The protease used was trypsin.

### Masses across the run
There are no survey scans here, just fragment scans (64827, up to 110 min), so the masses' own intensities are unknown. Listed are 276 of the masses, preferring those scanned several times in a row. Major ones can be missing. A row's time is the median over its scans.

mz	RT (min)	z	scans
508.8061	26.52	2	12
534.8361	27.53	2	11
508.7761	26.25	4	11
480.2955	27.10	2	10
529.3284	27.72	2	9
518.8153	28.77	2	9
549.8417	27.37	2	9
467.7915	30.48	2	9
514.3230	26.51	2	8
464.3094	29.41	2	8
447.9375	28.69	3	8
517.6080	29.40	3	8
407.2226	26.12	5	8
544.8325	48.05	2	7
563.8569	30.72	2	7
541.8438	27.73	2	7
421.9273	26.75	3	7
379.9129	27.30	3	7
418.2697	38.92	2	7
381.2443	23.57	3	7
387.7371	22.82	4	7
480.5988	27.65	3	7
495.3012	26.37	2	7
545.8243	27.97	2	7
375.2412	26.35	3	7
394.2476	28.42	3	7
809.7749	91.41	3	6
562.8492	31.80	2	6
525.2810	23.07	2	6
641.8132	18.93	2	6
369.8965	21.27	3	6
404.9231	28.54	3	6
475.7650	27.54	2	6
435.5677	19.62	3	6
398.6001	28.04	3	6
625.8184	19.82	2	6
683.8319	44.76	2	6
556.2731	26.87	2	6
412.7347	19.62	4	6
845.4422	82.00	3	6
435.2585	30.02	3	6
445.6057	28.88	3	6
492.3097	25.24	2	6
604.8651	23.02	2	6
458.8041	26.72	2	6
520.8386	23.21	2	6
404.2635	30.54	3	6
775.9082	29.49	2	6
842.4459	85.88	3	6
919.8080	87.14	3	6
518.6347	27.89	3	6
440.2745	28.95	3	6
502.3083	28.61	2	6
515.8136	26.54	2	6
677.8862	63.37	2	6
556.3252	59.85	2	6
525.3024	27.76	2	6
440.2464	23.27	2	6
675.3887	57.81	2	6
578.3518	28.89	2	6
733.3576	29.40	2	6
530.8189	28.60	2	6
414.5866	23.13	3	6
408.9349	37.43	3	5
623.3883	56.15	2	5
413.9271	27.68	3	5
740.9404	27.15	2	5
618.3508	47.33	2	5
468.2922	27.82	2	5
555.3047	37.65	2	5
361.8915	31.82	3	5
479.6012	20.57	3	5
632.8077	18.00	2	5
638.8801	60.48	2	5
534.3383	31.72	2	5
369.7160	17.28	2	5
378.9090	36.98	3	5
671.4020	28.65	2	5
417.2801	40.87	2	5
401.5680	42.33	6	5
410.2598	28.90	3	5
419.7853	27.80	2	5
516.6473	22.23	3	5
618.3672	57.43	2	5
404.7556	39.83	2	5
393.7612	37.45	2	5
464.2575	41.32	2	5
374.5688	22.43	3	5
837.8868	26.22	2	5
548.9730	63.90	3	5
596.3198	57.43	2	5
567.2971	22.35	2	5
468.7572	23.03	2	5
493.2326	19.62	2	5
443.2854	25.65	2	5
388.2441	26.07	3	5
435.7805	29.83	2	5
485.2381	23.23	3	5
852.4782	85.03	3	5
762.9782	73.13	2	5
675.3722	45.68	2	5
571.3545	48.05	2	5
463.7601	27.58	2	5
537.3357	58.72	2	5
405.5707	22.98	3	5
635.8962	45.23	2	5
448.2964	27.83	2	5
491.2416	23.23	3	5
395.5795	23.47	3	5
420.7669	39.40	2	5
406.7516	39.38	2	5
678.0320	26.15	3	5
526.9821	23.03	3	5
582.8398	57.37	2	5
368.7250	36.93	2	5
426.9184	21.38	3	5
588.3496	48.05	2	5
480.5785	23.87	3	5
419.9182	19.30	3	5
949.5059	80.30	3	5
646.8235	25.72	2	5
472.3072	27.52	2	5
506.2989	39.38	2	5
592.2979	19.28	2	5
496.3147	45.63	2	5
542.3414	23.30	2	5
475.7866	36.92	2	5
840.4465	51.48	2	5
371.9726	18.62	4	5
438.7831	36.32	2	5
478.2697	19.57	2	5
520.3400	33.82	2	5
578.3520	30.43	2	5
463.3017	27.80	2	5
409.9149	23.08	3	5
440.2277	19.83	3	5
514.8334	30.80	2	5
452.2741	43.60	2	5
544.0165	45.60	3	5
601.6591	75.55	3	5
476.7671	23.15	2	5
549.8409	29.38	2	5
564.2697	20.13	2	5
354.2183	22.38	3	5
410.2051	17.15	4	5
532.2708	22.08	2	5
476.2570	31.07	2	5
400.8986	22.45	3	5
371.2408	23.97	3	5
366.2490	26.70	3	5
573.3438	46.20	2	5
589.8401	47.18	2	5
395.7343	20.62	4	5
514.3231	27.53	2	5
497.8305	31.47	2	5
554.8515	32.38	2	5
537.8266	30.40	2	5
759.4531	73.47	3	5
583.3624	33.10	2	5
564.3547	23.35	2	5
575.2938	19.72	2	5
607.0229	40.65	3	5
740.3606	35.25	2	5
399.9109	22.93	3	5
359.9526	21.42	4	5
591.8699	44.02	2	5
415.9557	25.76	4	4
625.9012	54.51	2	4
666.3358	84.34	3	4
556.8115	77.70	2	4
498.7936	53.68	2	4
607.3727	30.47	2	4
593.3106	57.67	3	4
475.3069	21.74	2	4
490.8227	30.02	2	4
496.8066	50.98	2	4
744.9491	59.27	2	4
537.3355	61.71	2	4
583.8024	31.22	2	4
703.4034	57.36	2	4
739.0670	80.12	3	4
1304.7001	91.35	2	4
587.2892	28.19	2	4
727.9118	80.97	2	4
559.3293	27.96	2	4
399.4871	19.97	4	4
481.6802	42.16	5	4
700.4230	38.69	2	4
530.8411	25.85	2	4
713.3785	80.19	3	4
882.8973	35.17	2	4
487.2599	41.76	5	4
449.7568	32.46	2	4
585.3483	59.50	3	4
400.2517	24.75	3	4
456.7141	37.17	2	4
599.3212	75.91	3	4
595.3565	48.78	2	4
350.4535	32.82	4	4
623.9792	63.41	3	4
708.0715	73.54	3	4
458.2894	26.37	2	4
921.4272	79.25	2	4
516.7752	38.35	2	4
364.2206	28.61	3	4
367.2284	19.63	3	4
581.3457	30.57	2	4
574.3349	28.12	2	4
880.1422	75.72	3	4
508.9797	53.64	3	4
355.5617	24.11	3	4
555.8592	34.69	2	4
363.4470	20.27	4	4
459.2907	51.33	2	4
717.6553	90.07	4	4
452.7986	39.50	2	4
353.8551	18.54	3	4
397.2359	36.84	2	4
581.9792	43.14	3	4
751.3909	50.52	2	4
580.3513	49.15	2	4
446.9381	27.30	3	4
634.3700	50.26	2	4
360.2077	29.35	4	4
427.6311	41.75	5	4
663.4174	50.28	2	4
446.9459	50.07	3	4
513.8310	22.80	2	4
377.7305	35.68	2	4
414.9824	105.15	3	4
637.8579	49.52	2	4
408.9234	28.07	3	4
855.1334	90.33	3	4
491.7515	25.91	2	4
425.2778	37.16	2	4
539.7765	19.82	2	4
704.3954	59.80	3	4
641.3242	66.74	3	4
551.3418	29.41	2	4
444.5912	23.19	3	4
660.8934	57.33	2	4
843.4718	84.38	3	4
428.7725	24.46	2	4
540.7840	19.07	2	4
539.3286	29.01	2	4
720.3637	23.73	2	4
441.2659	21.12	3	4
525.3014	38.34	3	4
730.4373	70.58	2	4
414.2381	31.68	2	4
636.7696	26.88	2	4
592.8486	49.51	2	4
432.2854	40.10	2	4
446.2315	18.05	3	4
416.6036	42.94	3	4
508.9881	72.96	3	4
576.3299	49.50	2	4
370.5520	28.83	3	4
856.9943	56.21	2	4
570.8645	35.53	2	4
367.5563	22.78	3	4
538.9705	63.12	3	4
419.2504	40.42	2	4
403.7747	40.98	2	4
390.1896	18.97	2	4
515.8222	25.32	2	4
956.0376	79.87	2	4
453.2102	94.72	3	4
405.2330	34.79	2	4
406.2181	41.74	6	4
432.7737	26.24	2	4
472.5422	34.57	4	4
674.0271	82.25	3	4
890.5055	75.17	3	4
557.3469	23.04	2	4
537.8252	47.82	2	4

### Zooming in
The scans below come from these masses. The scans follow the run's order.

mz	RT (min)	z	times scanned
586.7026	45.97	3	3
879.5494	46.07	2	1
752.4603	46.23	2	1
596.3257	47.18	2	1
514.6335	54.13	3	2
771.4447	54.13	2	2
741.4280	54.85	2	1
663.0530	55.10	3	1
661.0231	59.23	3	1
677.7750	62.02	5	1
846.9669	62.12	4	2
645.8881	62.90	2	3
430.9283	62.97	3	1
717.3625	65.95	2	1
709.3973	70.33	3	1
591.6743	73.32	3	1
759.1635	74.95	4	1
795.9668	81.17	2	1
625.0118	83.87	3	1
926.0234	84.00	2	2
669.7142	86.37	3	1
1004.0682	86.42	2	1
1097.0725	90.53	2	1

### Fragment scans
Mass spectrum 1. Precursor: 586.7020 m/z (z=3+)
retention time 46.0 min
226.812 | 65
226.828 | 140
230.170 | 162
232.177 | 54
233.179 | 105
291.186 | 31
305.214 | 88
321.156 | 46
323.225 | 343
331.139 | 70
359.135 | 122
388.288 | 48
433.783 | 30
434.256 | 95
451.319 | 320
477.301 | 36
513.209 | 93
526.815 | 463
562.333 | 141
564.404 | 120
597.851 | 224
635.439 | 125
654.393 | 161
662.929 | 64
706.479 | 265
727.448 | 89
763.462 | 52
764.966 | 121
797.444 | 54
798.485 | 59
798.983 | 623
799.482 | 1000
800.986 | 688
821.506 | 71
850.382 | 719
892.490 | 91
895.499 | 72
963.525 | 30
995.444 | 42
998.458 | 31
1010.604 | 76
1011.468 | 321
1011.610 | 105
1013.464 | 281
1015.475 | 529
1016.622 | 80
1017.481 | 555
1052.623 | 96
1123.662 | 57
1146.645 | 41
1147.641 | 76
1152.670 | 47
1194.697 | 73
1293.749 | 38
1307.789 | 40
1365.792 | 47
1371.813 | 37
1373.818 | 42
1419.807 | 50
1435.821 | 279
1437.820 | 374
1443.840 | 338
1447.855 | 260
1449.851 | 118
Candidates, best first:
* [TMTpro]-EK[TMTpro]ADAAIK[TMTpro]	0.99
Labelled peaks:
mz,ion
305.214,cleaved tag
433.783,b2++
434.256,b1
451.319,y1
526.815,b4++
562.333,b5++
564.404,y2
597.851,b6++
635.439,y3
654.393,b7++
662.929,y7++
706.479,y4
821.506,y5
1052.623,b4
1123.662,b5
1194.697,b6
1307.789,b7

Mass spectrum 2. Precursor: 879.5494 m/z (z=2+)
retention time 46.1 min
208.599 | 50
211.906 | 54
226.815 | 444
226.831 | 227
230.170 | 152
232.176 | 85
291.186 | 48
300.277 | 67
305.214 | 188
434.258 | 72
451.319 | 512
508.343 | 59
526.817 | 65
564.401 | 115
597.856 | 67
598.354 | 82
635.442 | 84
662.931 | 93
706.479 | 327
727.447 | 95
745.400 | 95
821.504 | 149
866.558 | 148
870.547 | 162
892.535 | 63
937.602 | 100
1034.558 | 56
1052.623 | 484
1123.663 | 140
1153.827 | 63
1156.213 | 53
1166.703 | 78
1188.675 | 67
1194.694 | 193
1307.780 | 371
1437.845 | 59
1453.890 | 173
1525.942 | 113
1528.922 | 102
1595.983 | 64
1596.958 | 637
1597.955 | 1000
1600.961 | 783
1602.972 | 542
The same neutral mass as scan 1, at another charge and at about the same time. Recurring here: that scan's b6++, b7, y1, y2, y3, y4, y5 and y7++.
Candidates, best first:
* [TMTpro]-EK[TMTpro]ADAAIK[TMTpro]	0.99
Labelled peaks:
mz,ion
305.214,cleaved tag
434.258,b1
451.319,y1
526.817,b4++
564.401,y2
597.856,b6++
598.354,b6++ isotope
635.442,y3
662.931,y7++
706.479,y4
821.504,y5
866.558,b2
870.547,parent-H2O++
892.535,y6
937.602,b3
1052.623,b4
1123.663,b5
1166.703,a6
1194.694,b6
1307.780,b7

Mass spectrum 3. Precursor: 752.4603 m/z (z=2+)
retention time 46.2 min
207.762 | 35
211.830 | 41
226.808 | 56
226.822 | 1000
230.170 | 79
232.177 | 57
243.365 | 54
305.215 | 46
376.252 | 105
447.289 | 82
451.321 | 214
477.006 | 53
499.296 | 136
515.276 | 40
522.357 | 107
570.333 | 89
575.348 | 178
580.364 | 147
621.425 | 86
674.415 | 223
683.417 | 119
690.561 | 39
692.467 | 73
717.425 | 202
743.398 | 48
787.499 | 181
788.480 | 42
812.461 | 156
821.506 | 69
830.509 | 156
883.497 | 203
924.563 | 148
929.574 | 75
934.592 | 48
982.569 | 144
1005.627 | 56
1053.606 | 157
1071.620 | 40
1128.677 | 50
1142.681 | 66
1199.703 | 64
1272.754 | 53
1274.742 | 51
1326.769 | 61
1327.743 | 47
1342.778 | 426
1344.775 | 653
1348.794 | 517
Candidates, best first:
* [TMTpro]-GHALEAVAK[TMTpro]	0.99
Labelled peaks:
mz,ion
305.215,cleaved tag
451.321,y1
499.296,b2
522.357,y2
570.333,b3
621.425,y3
683.417,b4
692.467,y4
812.461,b5
821.506,y5
883.497,b6
934.592,y6
982.569,b7
1005.627,y7
1053.606,b8
1142.681,y8

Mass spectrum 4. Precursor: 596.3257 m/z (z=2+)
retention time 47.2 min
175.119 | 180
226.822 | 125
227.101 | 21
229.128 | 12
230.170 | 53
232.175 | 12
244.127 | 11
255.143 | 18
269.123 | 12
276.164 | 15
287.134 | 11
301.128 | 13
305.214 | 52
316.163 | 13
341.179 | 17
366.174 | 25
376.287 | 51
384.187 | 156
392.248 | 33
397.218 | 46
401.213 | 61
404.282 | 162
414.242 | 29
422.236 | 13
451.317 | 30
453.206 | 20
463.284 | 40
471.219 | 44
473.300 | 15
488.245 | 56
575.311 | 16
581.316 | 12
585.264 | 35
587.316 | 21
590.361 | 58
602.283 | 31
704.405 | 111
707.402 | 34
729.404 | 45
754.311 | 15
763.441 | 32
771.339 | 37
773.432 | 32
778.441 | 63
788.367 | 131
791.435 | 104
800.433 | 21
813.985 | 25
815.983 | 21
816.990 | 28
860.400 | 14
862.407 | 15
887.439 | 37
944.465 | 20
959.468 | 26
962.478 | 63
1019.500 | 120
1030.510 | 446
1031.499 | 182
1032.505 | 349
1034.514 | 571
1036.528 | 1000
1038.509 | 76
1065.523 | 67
Candidates, best first:
* [TMTpro]-VWNSPER	0.99
Labelled peaks:
mz,ion
175.119,y1
287.134,y2-NH3
305.214,cleaved tag
376.287,a1
384.187,y3-NH3
401.213,y3
404.282,b1
471.219,y4-NH3
488.245,y4
585.264,y5-NH3
587.316,parent-H2O++
590.361,b2
602.283,y5
704.405,b3
763.441,a4
771.339,y6-NH3
773.432,b4-H2O
788.367,y6
791.435,b4

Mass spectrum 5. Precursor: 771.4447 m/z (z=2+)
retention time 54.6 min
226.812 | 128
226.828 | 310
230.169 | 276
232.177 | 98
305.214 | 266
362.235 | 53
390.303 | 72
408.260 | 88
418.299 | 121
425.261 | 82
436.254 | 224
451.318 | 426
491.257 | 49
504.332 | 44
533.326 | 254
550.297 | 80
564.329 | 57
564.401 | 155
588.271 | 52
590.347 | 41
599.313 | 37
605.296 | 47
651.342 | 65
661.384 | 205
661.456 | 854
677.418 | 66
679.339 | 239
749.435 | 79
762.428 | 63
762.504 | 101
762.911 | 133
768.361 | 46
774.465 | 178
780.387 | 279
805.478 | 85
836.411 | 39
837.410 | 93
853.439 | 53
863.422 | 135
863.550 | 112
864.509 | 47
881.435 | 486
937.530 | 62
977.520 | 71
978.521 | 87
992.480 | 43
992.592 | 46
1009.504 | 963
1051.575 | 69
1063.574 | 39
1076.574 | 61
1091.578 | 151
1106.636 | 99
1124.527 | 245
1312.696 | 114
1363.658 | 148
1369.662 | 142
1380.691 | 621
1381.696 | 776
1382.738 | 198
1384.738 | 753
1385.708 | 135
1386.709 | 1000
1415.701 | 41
Candidates, best first:
* [TMTpro]-MNETTPLK[TMTpro]	0.99
Labelled peaks:
mz,ion
305.214,cleaved tag
408.260,a1
436.254,b1
451.318,y1
550.297,b2
564.401,y2
651.342,a3
661.456,y3
679.339,b3
762.504,y4
780.387,b4
853.439,a5
863.422,b5-H2O
863.550,y5
881.435,b5
992.592,y6
1063.574,a7
1091.578,b7
1106.636,y7
Probably co-isolated: [TMTpro]-LDGALYNQSTR/2 at m/z 771.41, with y4 491.257, b2 533.326, b3 590.347, y5 605.296, b4 661.384, y6 768.361, b5 774.465, b6 937.530, y9 1009.504, b7 1051.575, y10 1124.527

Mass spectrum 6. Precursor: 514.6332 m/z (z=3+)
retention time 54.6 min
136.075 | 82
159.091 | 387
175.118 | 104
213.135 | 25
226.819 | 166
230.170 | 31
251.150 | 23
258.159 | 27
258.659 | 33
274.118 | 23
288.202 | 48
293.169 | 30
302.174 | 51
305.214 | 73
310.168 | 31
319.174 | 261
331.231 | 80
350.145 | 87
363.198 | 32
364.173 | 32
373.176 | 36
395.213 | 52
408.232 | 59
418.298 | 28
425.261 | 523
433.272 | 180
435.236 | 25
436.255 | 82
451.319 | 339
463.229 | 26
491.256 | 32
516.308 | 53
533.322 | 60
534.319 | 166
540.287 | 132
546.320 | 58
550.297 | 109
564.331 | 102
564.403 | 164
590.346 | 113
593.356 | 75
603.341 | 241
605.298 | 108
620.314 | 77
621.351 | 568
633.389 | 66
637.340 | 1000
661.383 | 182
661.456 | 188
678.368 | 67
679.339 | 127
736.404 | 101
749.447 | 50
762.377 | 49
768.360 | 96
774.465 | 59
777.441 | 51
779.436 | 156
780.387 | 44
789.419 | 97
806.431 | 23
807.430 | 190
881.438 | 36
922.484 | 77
Same neutral mass as scan 5, at another charge and at about the same time. The peaks in common include scan 5's b1, b2, b3, b4, b5, y1, y2 and y3.
Candidates, best first:
* [TMTpro]-MNETTPLK[TMTpro]	0.99
Labelled peaks:
mz,ion
305.214,cleaved tag
331.231,y3++
436.255,b1
451.319,y1
550.297,b2
564.403,y2
661.456,y3
679.339,b3
762.377,b4-H2O
780.387,b4
881.438,b5
Probably co-isolated: [TMTpro]-LDGALYNQSTR/3 at m/z 514.61, with y1 175.118, y3 363.198, y4 491.256, b2 533.322, b3 590.346, y5 605.298, b4 661.383, y6 768.360, b5 774.465

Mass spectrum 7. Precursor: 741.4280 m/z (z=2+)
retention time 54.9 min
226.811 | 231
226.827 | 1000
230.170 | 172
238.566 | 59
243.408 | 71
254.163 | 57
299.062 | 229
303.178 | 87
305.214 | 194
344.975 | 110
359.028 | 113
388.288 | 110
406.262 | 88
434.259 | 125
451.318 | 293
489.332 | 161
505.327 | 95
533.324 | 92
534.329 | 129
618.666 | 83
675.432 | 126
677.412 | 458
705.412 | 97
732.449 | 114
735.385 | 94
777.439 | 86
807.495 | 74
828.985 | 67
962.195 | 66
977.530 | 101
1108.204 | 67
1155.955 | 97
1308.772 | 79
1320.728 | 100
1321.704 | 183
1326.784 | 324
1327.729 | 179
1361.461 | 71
Candidates, best first:
* [TMTpro]-TVAEYYK[TMTpro]	0.85
Labelled peaks:
mz,ion
305.214,cleaved tag
406.262,b1
451.318,y1
505.327,b2
677.412,a4
705.412,b4
777.439,y3
977.530,y5

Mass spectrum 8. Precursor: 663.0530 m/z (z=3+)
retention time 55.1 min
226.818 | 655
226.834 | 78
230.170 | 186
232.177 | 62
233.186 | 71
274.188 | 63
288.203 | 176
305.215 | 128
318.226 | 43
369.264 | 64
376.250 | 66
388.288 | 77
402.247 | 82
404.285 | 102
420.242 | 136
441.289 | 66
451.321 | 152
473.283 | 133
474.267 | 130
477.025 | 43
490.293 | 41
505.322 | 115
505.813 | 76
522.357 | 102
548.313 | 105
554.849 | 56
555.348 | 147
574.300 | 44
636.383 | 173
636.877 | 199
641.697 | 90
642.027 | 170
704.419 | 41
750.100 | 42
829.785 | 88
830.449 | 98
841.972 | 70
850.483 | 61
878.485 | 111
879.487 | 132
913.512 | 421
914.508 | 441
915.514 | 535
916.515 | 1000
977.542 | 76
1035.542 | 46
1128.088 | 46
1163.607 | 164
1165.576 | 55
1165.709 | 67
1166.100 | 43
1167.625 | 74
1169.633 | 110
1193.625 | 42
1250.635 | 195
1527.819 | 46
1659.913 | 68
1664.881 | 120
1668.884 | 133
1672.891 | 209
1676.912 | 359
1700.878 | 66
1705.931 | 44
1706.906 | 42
Candidates, best first:
* [TMTpro]-K[TMTpro]GSQ[Deamidated]VYIEGQLR	0.99
Labelled peaks:
mz,ion
288.203,y2
305.215,cleaved tag
369.264,b1++
441.289,b3++
473.283,y4
505.813,b4++
555.348,b5++
636.877,b6++
841.972,b10-NH3++
850.483,b10++
878.485,y7
977.542,y8
1193.625,y10
1250.635,y11

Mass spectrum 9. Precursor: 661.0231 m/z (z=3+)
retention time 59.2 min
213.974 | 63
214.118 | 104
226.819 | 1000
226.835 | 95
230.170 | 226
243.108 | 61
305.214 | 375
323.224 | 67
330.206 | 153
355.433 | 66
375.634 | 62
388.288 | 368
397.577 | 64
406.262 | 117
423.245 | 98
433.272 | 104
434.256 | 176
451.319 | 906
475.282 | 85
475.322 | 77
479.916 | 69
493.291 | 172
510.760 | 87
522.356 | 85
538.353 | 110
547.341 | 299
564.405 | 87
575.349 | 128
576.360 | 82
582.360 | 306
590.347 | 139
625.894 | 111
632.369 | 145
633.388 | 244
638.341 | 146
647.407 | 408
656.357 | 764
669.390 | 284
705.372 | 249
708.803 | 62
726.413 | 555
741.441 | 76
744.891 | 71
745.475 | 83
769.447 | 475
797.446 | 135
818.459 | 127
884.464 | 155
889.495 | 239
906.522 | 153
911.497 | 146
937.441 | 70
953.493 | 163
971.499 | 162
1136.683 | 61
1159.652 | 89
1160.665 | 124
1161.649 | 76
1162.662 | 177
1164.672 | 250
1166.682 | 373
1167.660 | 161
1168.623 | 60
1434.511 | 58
Candidates, best first:
* [TMTpro]-TSYIN[Deamidated]SVNAGSMK[TMTpro]	0.99
Labelled peaks:
mz,ion
243.108,int NAG
305.214,cleaved tag
406.262,b1
451.319,y1
475.282,b2-H2O
493.291,b2
582.360,y2
638.341,b3-H2O
656.357,b3
669.390,y3
726.413,y4
741.441,a4
744.891,y11++
769.447,b4
797.446,y5
884.464,b5
911.497,y6
953.493,b6-H2O
971.499,b6

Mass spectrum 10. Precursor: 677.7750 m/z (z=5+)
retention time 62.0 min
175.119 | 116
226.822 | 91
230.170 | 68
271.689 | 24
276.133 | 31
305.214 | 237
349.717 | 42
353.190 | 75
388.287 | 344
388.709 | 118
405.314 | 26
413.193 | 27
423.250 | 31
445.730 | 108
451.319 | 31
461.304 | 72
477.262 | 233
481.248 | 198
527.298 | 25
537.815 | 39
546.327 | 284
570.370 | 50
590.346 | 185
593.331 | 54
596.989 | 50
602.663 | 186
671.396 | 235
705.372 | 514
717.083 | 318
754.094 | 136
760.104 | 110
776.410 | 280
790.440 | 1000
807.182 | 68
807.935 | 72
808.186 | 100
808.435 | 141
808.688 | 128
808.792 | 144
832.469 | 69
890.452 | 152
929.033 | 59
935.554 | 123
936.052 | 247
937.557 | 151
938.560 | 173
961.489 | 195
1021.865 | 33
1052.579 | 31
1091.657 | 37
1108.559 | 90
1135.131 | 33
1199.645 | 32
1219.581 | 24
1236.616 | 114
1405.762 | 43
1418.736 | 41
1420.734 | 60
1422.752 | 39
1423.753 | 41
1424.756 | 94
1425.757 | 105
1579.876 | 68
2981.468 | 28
Candidates, best first:
* [TMTpro]-GDIDANAFQHK[TMTpro]PYLDQQLK[TMTpro]DR	0.60
* [TMTpro]-GDIDANAFQHK[TMTpro]PYLDQQIK[TMTpro]DR	0.35
The I/L forms fit the peaks equally well.
Labelled peaks for the first candidate:
mz,ion
175.119,y1
276.133,int FQ
305.214,cleaved tag
413.193,int FQH
477.262,b2
527.298,y10+++
537.815,y6-NH3++
546.327,y6++
570.370,int HK[TMTpro]
590.346,b3
602.663,b11+++
671.396,y11+++
705.372,b4
717.083,y12+++
776.410,b5
790.440,y10++
808.792,y14+++
832.469,y15+++
890.452,b6
961.489,b7
1091.657,y6
1108.559,b8
1219.581,b9-NH3
1236.616,b9
1579.876,y10

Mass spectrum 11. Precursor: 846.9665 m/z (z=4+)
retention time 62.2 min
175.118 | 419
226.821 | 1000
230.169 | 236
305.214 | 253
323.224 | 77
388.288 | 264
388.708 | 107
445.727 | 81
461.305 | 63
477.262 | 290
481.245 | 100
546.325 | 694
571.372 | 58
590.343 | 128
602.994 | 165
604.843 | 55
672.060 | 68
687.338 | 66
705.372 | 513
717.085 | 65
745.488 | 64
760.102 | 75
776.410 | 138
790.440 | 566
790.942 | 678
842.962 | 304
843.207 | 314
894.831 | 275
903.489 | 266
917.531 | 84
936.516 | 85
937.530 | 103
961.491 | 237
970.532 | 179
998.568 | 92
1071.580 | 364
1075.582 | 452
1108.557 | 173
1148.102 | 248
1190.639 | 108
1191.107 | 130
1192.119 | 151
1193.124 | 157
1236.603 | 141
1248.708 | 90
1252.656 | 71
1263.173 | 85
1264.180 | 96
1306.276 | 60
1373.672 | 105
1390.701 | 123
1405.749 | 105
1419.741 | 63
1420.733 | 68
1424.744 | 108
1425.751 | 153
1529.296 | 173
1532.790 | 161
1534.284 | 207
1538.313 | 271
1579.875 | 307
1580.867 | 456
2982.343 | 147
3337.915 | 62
Candidates, best first:
* [TMTpro]-GDIDANAFQHK[TMTpro]PYLDQQLK[TMTpro]DR	0.60
* [TMTpro]-GDIDANAFQHK[TMTpro]PYLDQQIK[TMTpro]DR	0.35
The I/L forms fit the peaks equally well.
Labelled peaks for the first candidate:
mz,ion
175.118,y1
305.214,cleaved tag
477.262,b2
546.325,y6++
590.343,b3
687.338,b10++
705.372,b4
717.085,y12+++
776.410,b5
790.440,y10++
790.942,y10++ isotope
903.489,b11++
961.491,b7
1108.557,b8
1236.603,b9
1373.672,b10
1579.875,y10
1580.867,y10 isotope

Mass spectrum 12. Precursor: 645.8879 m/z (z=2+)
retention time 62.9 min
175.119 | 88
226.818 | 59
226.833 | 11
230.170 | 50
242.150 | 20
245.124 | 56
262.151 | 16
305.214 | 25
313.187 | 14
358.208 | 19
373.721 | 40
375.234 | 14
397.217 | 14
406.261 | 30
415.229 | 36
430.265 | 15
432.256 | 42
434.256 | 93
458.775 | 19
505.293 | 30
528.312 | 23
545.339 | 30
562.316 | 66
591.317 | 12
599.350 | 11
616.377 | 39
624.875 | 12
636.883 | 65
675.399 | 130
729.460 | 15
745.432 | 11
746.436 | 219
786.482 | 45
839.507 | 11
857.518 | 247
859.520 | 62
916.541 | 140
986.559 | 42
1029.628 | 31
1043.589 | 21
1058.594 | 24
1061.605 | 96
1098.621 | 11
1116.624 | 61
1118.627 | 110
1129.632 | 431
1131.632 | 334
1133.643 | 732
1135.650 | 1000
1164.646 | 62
Candidates, best first:
* [TMTpro]-EAGLALGLSR	0.99
Labelled peaks:
mz,ion
175.119,y1
242.150,int AGL
245.124,y2-NH3
262.151,y2
305.214,cleaved tag
313.187,int AGLA
358.208,y3-NH3
375.234,y3
406.261,a1
415.229,y4-NH3
432.256,y4
434.256,b1
505.293,b2
528.312,y5-NH3
545.339,y5
562.316,b3
599.350,y6-NH3
616.377,y6
636.883,parent-H2O++
675.399,b4
729.460,y7
746.436,b5
786.482,y8
839.507,y9-H2O
857.518,y9
859.520,b6
916.541,b7
1029.628,b8

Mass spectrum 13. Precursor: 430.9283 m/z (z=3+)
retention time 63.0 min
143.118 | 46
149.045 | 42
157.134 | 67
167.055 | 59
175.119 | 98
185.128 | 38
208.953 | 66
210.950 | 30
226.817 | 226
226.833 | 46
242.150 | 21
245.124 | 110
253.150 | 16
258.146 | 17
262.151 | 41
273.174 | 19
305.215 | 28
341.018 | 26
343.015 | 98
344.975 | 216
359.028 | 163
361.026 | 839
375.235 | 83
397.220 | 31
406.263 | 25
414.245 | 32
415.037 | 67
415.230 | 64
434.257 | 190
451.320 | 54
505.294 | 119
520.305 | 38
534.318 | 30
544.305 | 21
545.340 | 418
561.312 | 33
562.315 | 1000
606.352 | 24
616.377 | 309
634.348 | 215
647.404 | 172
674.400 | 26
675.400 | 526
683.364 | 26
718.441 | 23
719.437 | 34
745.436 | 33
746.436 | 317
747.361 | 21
Same neutral mass as scan 12, in a different charge state and at about the same time. Shared peaks include scan 12's b3, b4, b5, y1, y2, y3, y5 and y6.
Candidates, best first:
* [TMTpro]-EAGLALGLSR	0.99
Labelled peaks:
mz,ion
157.134,int LA-CO
175.119,y1
185.128,int LA
242.150,int AGL
245.124,y2-NH3
258.146,int GLS
262.151,y2
273.174,y5++
305.215,cleaved tag
375.235,y3
406.263,a1
414.245,y4-H2O
415.230,y4-NH3
434.257,b1
505.294,b2
534.318,a3
544.305,b3-H2O
545.340,y5
562.315,b3
616.377,y6
647.404,a4
675.400,b4
718.441,a5
746.436,b5

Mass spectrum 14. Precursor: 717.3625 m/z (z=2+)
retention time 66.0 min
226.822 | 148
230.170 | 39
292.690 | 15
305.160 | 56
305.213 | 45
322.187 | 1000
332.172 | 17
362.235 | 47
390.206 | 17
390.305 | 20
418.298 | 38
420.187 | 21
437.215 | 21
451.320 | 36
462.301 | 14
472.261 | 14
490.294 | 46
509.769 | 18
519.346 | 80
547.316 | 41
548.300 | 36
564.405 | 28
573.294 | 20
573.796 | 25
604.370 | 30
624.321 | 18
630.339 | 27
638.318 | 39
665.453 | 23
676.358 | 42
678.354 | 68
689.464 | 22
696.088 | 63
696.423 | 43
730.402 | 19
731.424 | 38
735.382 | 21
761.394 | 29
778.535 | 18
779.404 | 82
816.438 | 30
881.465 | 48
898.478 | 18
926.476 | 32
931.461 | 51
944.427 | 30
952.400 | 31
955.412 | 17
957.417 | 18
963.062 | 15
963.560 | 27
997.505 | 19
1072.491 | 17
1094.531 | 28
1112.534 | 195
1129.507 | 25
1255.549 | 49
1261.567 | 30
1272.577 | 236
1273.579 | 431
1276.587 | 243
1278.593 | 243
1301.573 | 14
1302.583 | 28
Candidates, best first:
* [TMTpro]-GQGMTFADFR	0.99
Labelled peaks:
mz,ion
305.160,y2-NH3
305.213,cleaved tag
322.187,y2
362.235,b1
420.187,y3-NH3
437.215,y3
462.301,a2
490.294,b2
547.316,b3
678.354,b4
761.394,b5-H2O
779.404,b5
898.478,a6
926.476,b6
944.427,y8
997.505,b7
1072.491,y9
1094.531,b8-H2O
1112.534,b8

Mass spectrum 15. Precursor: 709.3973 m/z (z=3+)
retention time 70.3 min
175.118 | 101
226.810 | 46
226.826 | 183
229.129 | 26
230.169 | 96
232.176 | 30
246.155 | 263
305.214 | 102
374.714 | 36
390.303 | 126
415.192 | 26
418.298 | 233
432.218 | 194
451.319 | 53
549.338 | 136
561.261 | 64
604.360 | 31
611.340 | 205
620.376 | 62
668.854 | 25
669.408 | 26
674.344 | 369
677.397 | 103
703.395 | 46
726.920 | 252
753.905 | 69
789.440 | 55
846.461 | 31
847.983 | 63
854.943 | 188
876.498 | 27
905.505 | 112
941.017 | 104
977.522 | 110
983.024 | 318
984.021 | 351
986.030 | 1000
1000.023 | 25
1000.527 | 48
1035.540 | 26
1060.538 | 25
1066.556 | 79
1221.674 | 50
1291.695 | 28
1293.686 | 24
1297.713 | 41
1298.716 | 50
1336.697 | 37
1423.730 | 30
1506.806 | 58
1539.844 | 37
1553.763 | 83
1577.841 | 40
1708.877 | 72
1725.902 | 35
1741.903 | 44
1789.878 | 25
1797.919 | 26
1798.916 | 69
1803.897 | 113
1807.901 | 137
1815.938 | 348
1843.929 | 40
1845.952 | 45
Candidates, best first:
* [TMTpro]-IMAGIDK[TMTpro]DIEGEAR	0.90
Labelled peaks:
mz,ion
175.118,y1
229.129,y2-NH3
246.155,y2
305.214,cleaved tag
390.303,a1
415.192,y4-NH3
418.298,b1
432.218,y4
549.338,b2
561.261,y5
611.340,y8++
620.376,b3
668.854,y9++
669.408,b7++
674.344,y6
677.397,b4
703.395,parent-H2O+++
726.920,b8++
753.905,y11++
847.983,b10++
854.943,y13++
876.498,b11++
905.505,b6
941.017,b12++
1221.674,y8
1336.697,y9
1506.806,y11
1577.841,y12
1708.877,y13

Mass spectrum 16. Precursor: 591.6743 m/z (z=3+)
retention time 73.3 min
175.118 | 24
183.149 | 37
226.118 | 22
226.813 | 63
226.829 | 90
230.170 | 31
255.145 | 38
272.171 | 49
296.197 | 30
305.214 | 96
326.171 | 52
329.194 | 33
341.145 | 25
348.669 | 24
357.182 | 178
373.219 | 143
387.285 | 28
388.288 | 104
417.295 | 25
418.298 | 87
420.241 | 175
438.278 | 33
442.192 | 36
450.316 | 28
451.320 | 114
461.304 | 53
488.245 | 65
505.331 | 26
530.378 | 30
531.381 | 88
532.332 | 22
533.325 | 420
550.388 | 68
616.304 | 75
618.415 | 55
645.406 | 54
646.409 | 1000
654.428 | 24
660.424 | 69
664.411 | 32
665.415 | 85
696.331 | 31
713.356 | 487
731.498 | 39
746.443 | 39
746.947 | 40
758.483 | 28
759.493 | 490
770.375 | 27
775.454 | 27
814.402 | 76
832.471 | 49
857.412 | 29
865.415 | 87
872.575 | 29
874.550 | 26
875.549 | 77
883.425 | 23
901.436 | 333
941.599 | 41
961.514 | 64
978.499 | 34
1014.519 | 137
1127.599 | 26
Candidates, best first:
* [TMTpro]-DILIISTPQDTPR	0.99
Labelled peaks:
mz,ion
175.118,y1
226.118,int PQ
255.145,y2-NH3
272.171,y2
305.214,cleaved tag
341.145,int PQD
348.669,y6-NH3++
357.182,y6++
373.219,y3
420.241,b1
442.192,int TPQD
488.245,y4
505.331,a2
533.325,b2
616.304,y5
618.415,a3
646.409,b3
696.331,y6-NH3
713.356,y6
731.498,a4
759.493,b4
814.402,y7
872.575,b5
883.425,y8-H2O
901.436,y8
941.599,b6-H2O
1014.519,y9
1127.599,y10

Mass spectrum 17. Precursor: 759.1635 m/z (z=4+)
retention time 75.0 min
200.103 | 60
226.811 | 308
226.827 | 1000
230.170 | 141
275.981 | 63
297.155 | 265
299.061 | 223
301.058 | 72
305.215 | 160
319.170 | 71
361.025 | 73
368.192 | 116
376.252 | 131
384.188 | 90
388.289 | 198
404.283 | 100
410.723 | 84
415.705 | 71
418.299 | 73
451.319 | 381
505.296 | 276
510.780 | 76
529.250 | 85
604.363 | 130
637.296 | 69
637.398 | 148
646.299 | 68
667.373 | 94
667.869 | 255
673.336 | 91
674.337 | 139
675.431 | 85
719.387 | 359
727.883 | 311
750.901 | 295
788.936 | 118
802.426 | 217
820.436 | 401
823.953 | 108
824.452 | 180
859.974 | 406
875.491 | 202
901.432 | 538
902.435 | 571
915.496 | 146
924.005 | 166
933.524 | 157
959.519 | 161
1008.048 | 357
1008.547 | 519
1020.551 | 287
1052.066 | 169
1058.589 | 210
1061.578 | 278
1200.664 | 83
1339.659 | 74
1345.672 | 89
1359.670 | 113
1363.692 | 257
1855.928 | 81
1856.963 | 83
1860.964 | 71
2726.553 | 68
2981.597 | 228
Candidates, best first:
* [TMTpro]-AEVDTLSPAQAAELK[TMTpro]PMPQSWR	0.99
Labelled peaks:
mz,ion
297.155,int PAQ
305.215,cleaved tag
368.192,int PAQA
376.252,b1
384.188,int SPAQ
505.296,b2
604.363,b3
667.373,y8++
673.336,y5
675.431,int ELK[TMTpro]
719.387,b4
802.426,b5-H2O
820.436,b5
823.953,y11++
824.452,y11++ isotope
901.432,y7
902.435,y7 isotope
933.524,b6
1020.551,b7
1058.589,b15-NH3++

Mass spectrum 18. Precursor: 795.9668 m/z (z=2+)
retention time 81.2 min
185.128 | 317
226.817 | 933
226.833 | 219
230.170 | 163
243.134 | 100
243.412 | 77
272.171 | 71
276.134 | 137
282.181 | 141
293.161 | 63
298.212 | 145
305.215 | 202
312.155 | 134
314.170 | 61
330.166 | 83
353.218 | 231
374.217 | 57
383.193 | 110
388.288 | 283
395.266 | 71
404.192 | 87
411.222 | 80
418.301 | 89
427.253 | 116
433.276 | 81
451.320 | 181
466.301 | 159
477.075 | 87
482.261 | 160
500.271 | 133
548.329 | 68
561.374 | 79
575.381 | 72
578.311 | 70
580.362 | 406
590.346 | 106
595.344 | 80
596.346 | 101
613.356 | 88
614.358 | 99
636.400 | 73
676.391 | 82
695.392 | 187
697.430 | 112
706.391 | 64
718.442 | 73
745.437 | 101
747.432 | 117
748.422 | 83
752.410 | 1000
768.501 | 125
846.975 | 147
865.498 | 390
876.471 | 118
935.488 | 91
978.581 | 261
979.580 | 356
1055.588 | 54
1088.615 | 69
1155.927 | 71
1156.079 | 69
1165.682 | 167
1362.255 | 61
Candidates, best first:
* IALESVLLGDK[TMTpro]E	0.99
Labelled peaks:
mz,ion
185.128,b2
298.212,b3
305.215,cleaved tag
312.155,int LES-H2O
314.170,int ALE
330.166,int LES
427.253,b4
580.362,y2
595.344,b6-H2O
613.356,b6
695.392,y3
718.442,int LGDK[TMTpro]
752.410,y4
865.498,y5
978.581,y6

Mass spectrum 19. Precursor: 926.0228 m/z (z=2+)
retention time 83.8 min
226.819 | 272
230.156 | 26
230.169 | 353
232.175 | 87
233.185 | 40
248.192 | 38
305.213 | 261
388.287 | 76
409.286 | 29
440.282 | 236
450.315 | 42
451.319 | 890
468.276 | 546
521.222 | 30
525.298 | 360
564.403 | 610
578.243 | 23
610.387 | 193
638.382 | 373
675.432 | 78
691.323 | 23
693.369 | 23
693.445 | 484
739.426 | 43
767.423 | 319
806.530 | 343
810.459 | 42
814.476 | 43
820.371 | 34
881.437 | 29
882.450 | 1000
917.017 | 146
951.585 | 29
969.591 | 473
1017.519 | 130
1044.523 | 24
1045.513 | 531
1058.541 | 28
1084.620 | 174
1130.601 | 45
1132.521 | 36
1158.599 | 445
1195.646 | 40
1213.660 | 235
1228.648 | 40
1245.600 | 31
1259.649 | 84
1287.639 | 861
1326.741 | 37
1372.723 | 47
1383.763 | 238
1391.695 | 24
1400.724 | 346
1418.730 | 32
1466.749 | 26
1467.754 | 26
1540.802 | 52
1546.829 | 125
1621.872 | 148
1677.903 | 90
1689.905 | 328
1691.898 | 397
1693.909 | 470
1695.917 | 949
Candidates, best first:
* [TMTpro]-YGIEDYLEIK[TMTpro]	0.99
Labelled peaks:
mz,ion
305.213,cleaved tag
440.282,a1
451.319,y1
468.276,b1
521.222,int IEDY
525.298,b2
564.403,y2
610.387,a3
638.382,b3
675.432,y3-H2O
693.445,y3
739.426,a4
767.423,b4
806.530,y4
882.450,b5
917.017,parent-H2O++
951.585,y5-H2O
969.591,y5
1017.519,a6
1045.513,b6
1084.620,y6
1130.601,a7
1158.599,b7
1195.646,y7-H2O
1213.660,y7
1259.649,a8
1287.639,b8
1326.741,y8
1372.723,a9
1383.763,y9
1400.724,b9

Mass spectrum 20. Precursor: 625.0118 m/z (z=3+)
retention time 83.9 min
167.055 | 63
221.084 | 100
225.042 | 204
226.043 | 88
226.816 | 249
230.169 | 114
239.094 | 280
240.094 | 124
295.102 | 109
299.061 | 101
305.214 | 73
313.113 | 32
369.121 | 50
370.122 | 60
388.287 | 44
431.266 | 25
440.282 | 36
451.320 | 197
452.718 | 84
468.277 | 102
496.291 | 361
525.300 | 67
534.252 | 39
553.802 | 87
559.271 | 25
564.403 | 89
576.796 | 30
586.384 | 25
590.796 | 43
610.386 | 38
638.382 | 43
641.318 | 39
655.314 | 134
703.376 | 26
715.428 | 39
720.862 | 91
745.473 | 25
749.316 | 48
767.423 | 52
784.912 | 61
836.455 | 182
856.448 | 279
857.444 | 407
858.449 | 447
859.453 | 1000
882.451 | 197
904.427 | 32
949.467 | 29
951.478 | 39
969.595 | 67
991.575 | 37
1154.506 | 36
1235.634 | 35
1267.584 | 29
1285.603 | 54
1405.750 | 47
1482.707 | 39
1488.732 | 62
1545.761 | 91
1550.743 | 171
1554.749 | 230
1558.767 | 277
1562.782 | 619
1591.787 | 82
Candidates, best first: unidentified

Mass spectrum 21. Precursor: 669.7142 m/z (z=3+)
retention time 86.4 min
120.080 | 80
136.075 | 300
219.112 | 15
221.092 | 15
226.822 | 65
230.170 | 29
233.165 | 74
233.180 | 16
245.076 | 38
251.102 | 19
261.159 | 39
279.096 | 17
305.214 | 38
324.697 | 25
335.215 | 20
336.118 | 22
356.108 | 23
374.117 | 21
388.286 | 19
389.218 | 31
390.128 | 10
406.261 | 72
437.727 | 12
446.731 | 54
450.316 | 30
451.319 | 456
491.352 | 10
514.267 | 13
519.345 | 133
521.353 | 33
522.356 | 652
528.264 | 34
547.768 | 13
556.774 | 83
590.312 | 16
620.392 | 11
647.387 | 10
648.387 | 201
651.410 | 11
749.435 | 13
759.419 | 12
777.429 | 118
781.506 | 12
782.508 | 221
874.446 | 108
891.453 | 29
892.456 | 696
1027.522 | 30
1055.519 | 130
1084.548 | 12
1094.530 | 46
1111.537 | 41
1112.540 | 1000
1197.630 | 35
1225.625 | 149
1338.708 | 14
Candidates, best first:
* [TMTpro]-TLEEDYGILFAK[TMTpro]	0.99
Labelled peaks:
mz,ion
120.080,imm F
136.075,imm Y
219.112,int FA
221.092,int YG
233.165,int LF-CO
245.076,int ED
251.102,int DY-CO
261.159,int LF
279.096,int DY
305.214,cleaved tag
335.215,y3++
336.118,int DYG
356.108,int EED-H2O
374.117,int EED
406.261,b1
451.319,y1
491.352,a2
519.345,b2
522.356,y2
620.392,a3
648.387,b3
651.410,y3-H2O
749.435,a4
759.419,b4-H2O
777.429,b4
782.508,y4
874.446,b5-H2O
892.456,b5
1027.522,a6
1055.519,b6
1084.548,a7
1094.530,b7-H2O
1112.540,b7
1197.630,a8
1225.625,b8
1338.708,b9

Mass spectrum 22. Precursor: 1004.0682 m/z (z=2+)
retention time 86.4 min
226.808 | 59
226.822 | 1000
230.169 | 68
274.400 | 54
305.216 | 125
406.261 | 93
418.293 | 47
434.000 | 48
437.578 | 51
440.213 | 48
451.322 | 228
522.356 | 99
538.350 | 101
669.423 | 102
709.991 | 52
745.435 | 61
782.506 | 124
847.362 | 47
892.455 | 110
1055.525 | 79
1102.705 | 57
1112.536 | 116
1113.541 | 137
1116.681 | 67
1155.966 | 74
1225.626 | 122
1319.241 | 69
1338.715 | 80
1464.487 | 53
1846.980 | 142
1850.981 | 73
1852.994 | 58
The same neutral mass as scan 21, in a different charge state and at about the same time. Recurring here: that scan's b5, b6, b7, b8, b9, y1, y2 and y4.
Candidates, best first:
* [TMTpro]-TLEEDYGILFAK[TMTpro]	0.99
Labelled peaks:
mz,ion
305.216,cleaved tag
406.261,b1
451.322,y1
522.356,y2
669.423,y3
782.506,y4
892.455,b5
1055.525,b6
1112.536,b7
1113.541,b7 isotope
1225.626,b8
1338.715,b9

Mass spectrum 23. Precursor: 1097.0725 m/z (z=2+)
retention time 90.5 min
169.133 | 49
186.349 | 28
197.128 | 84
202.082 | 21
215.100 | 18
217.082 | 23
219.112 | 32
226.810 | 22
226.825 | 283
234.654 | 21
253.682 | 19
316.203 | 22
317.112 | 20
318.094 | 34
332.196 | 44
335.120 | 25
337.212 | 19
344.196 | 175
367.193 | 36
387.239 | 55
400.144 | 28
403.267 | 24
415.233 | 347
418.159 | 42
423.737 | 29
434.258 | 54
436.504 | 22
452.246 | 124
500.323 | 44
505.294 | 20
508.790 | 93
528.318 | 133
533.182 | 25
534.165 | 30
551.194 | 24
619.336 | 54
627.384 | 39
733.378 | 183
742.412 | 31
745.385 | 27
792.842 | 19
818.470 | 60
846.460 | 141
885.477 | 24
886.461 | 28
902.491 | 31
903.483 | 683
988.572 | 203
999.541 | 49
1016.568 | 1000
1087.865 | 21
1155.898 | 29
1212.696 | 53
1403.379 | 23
Candidates, best first:
* [TMTpro]-EANNLGIPVFAIVDTNSD	0.99
Labelled peaks:
mz,ion
169.133,int PV-CO
197.128,int PV
202.082,int NS
215.100,int VD
217.082,int DT
219.112,int FA
317.112,y3-H2O
318.094,y3-NH3
332.196,int FAI
335.120,y3
344.196,int PVF
415.233,int PVFA
418.159,y4-H2O
434.258,b1
505.294,b2
528.318,int PVFAI
533.182,y5-H2O
534.165,y5-NH3
551.194,y5
619.336,b3
627.384,int PVFAIV
733.378,b4
818.470,a5
846.460,b5
885.477,b6-H2O
886.461,b6-NH3
903.483,b6
988.572,a7
999.541,b7-NH3
1016.568,b7
1212.696,b9

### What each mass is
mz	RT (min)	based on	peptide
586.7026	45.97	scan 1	[TMTpro]-EK[TMTpro]ADAAIK[TMTpro]
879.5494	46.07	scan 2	[TMTpro]-EK[TMTpro]ADAAIK[TMTpro]
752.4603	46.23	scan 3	[TMTpro]-GHALEAVAK[TMTpro]
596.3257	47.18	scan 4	[TMTpro]-VWNSPER
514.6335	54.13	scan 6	[TMTpro]-MNETTPLK[TMTpro]
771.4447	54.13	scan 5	[TMTpro]-MNETTPLK[TMTpro]
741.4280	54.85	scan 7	[TMTpro]-TVAEYYK[TMTpro]
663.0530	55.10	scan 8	[TMTpro]-K[TMTpro]GSQ[Deamidated]VYIEGQLR
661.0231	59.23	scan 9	[TMTpro]-TSYIN[Deamidated]SVNAGSMK[TMTpro]
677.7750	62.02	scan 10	[TMTpro]-GDIDANAFQHK[TMTpro]PYLDQQLK[TMTpro]DR (I or L uncertain)
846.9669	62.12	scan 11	[TMTpro]-GDIDANAFQHK[TMTpro]PYLDQQLK[TMTpro]DR (I or L uncertain)
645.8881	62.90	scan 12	[TMTpro]-EAGLALGLSR
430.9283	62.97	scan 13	[TMTpro]-EAGLALGLSR
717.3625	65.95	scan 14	[TMTpro]-GQGMTFADFR
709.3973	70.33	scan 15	[TMTpro]-IMAGIDK[TMTpro]DIEGEAR
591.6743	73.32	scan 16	[TMTpro]-DILIISTPQDTPR
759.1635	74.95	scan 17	[TMTpro]-AEVDTLSPAQAAELK[TMTpro]PMPQSWR
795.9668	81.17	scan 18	IALESVLLGDK[TMTpro]E
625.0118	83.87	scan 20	no label
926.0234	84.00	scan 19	[TMTpro]-YGIEDYLEIK[TMTpro]
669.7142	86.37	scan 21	[TMTpro]-TLEEDYGILFAK[TMTpro]
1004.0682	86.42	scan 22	[TMTpro]-TLEEDYGILFAK[TMTpro]
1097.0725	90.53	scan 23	[TMTpro]-EANNLGIPVFAIVDTNSD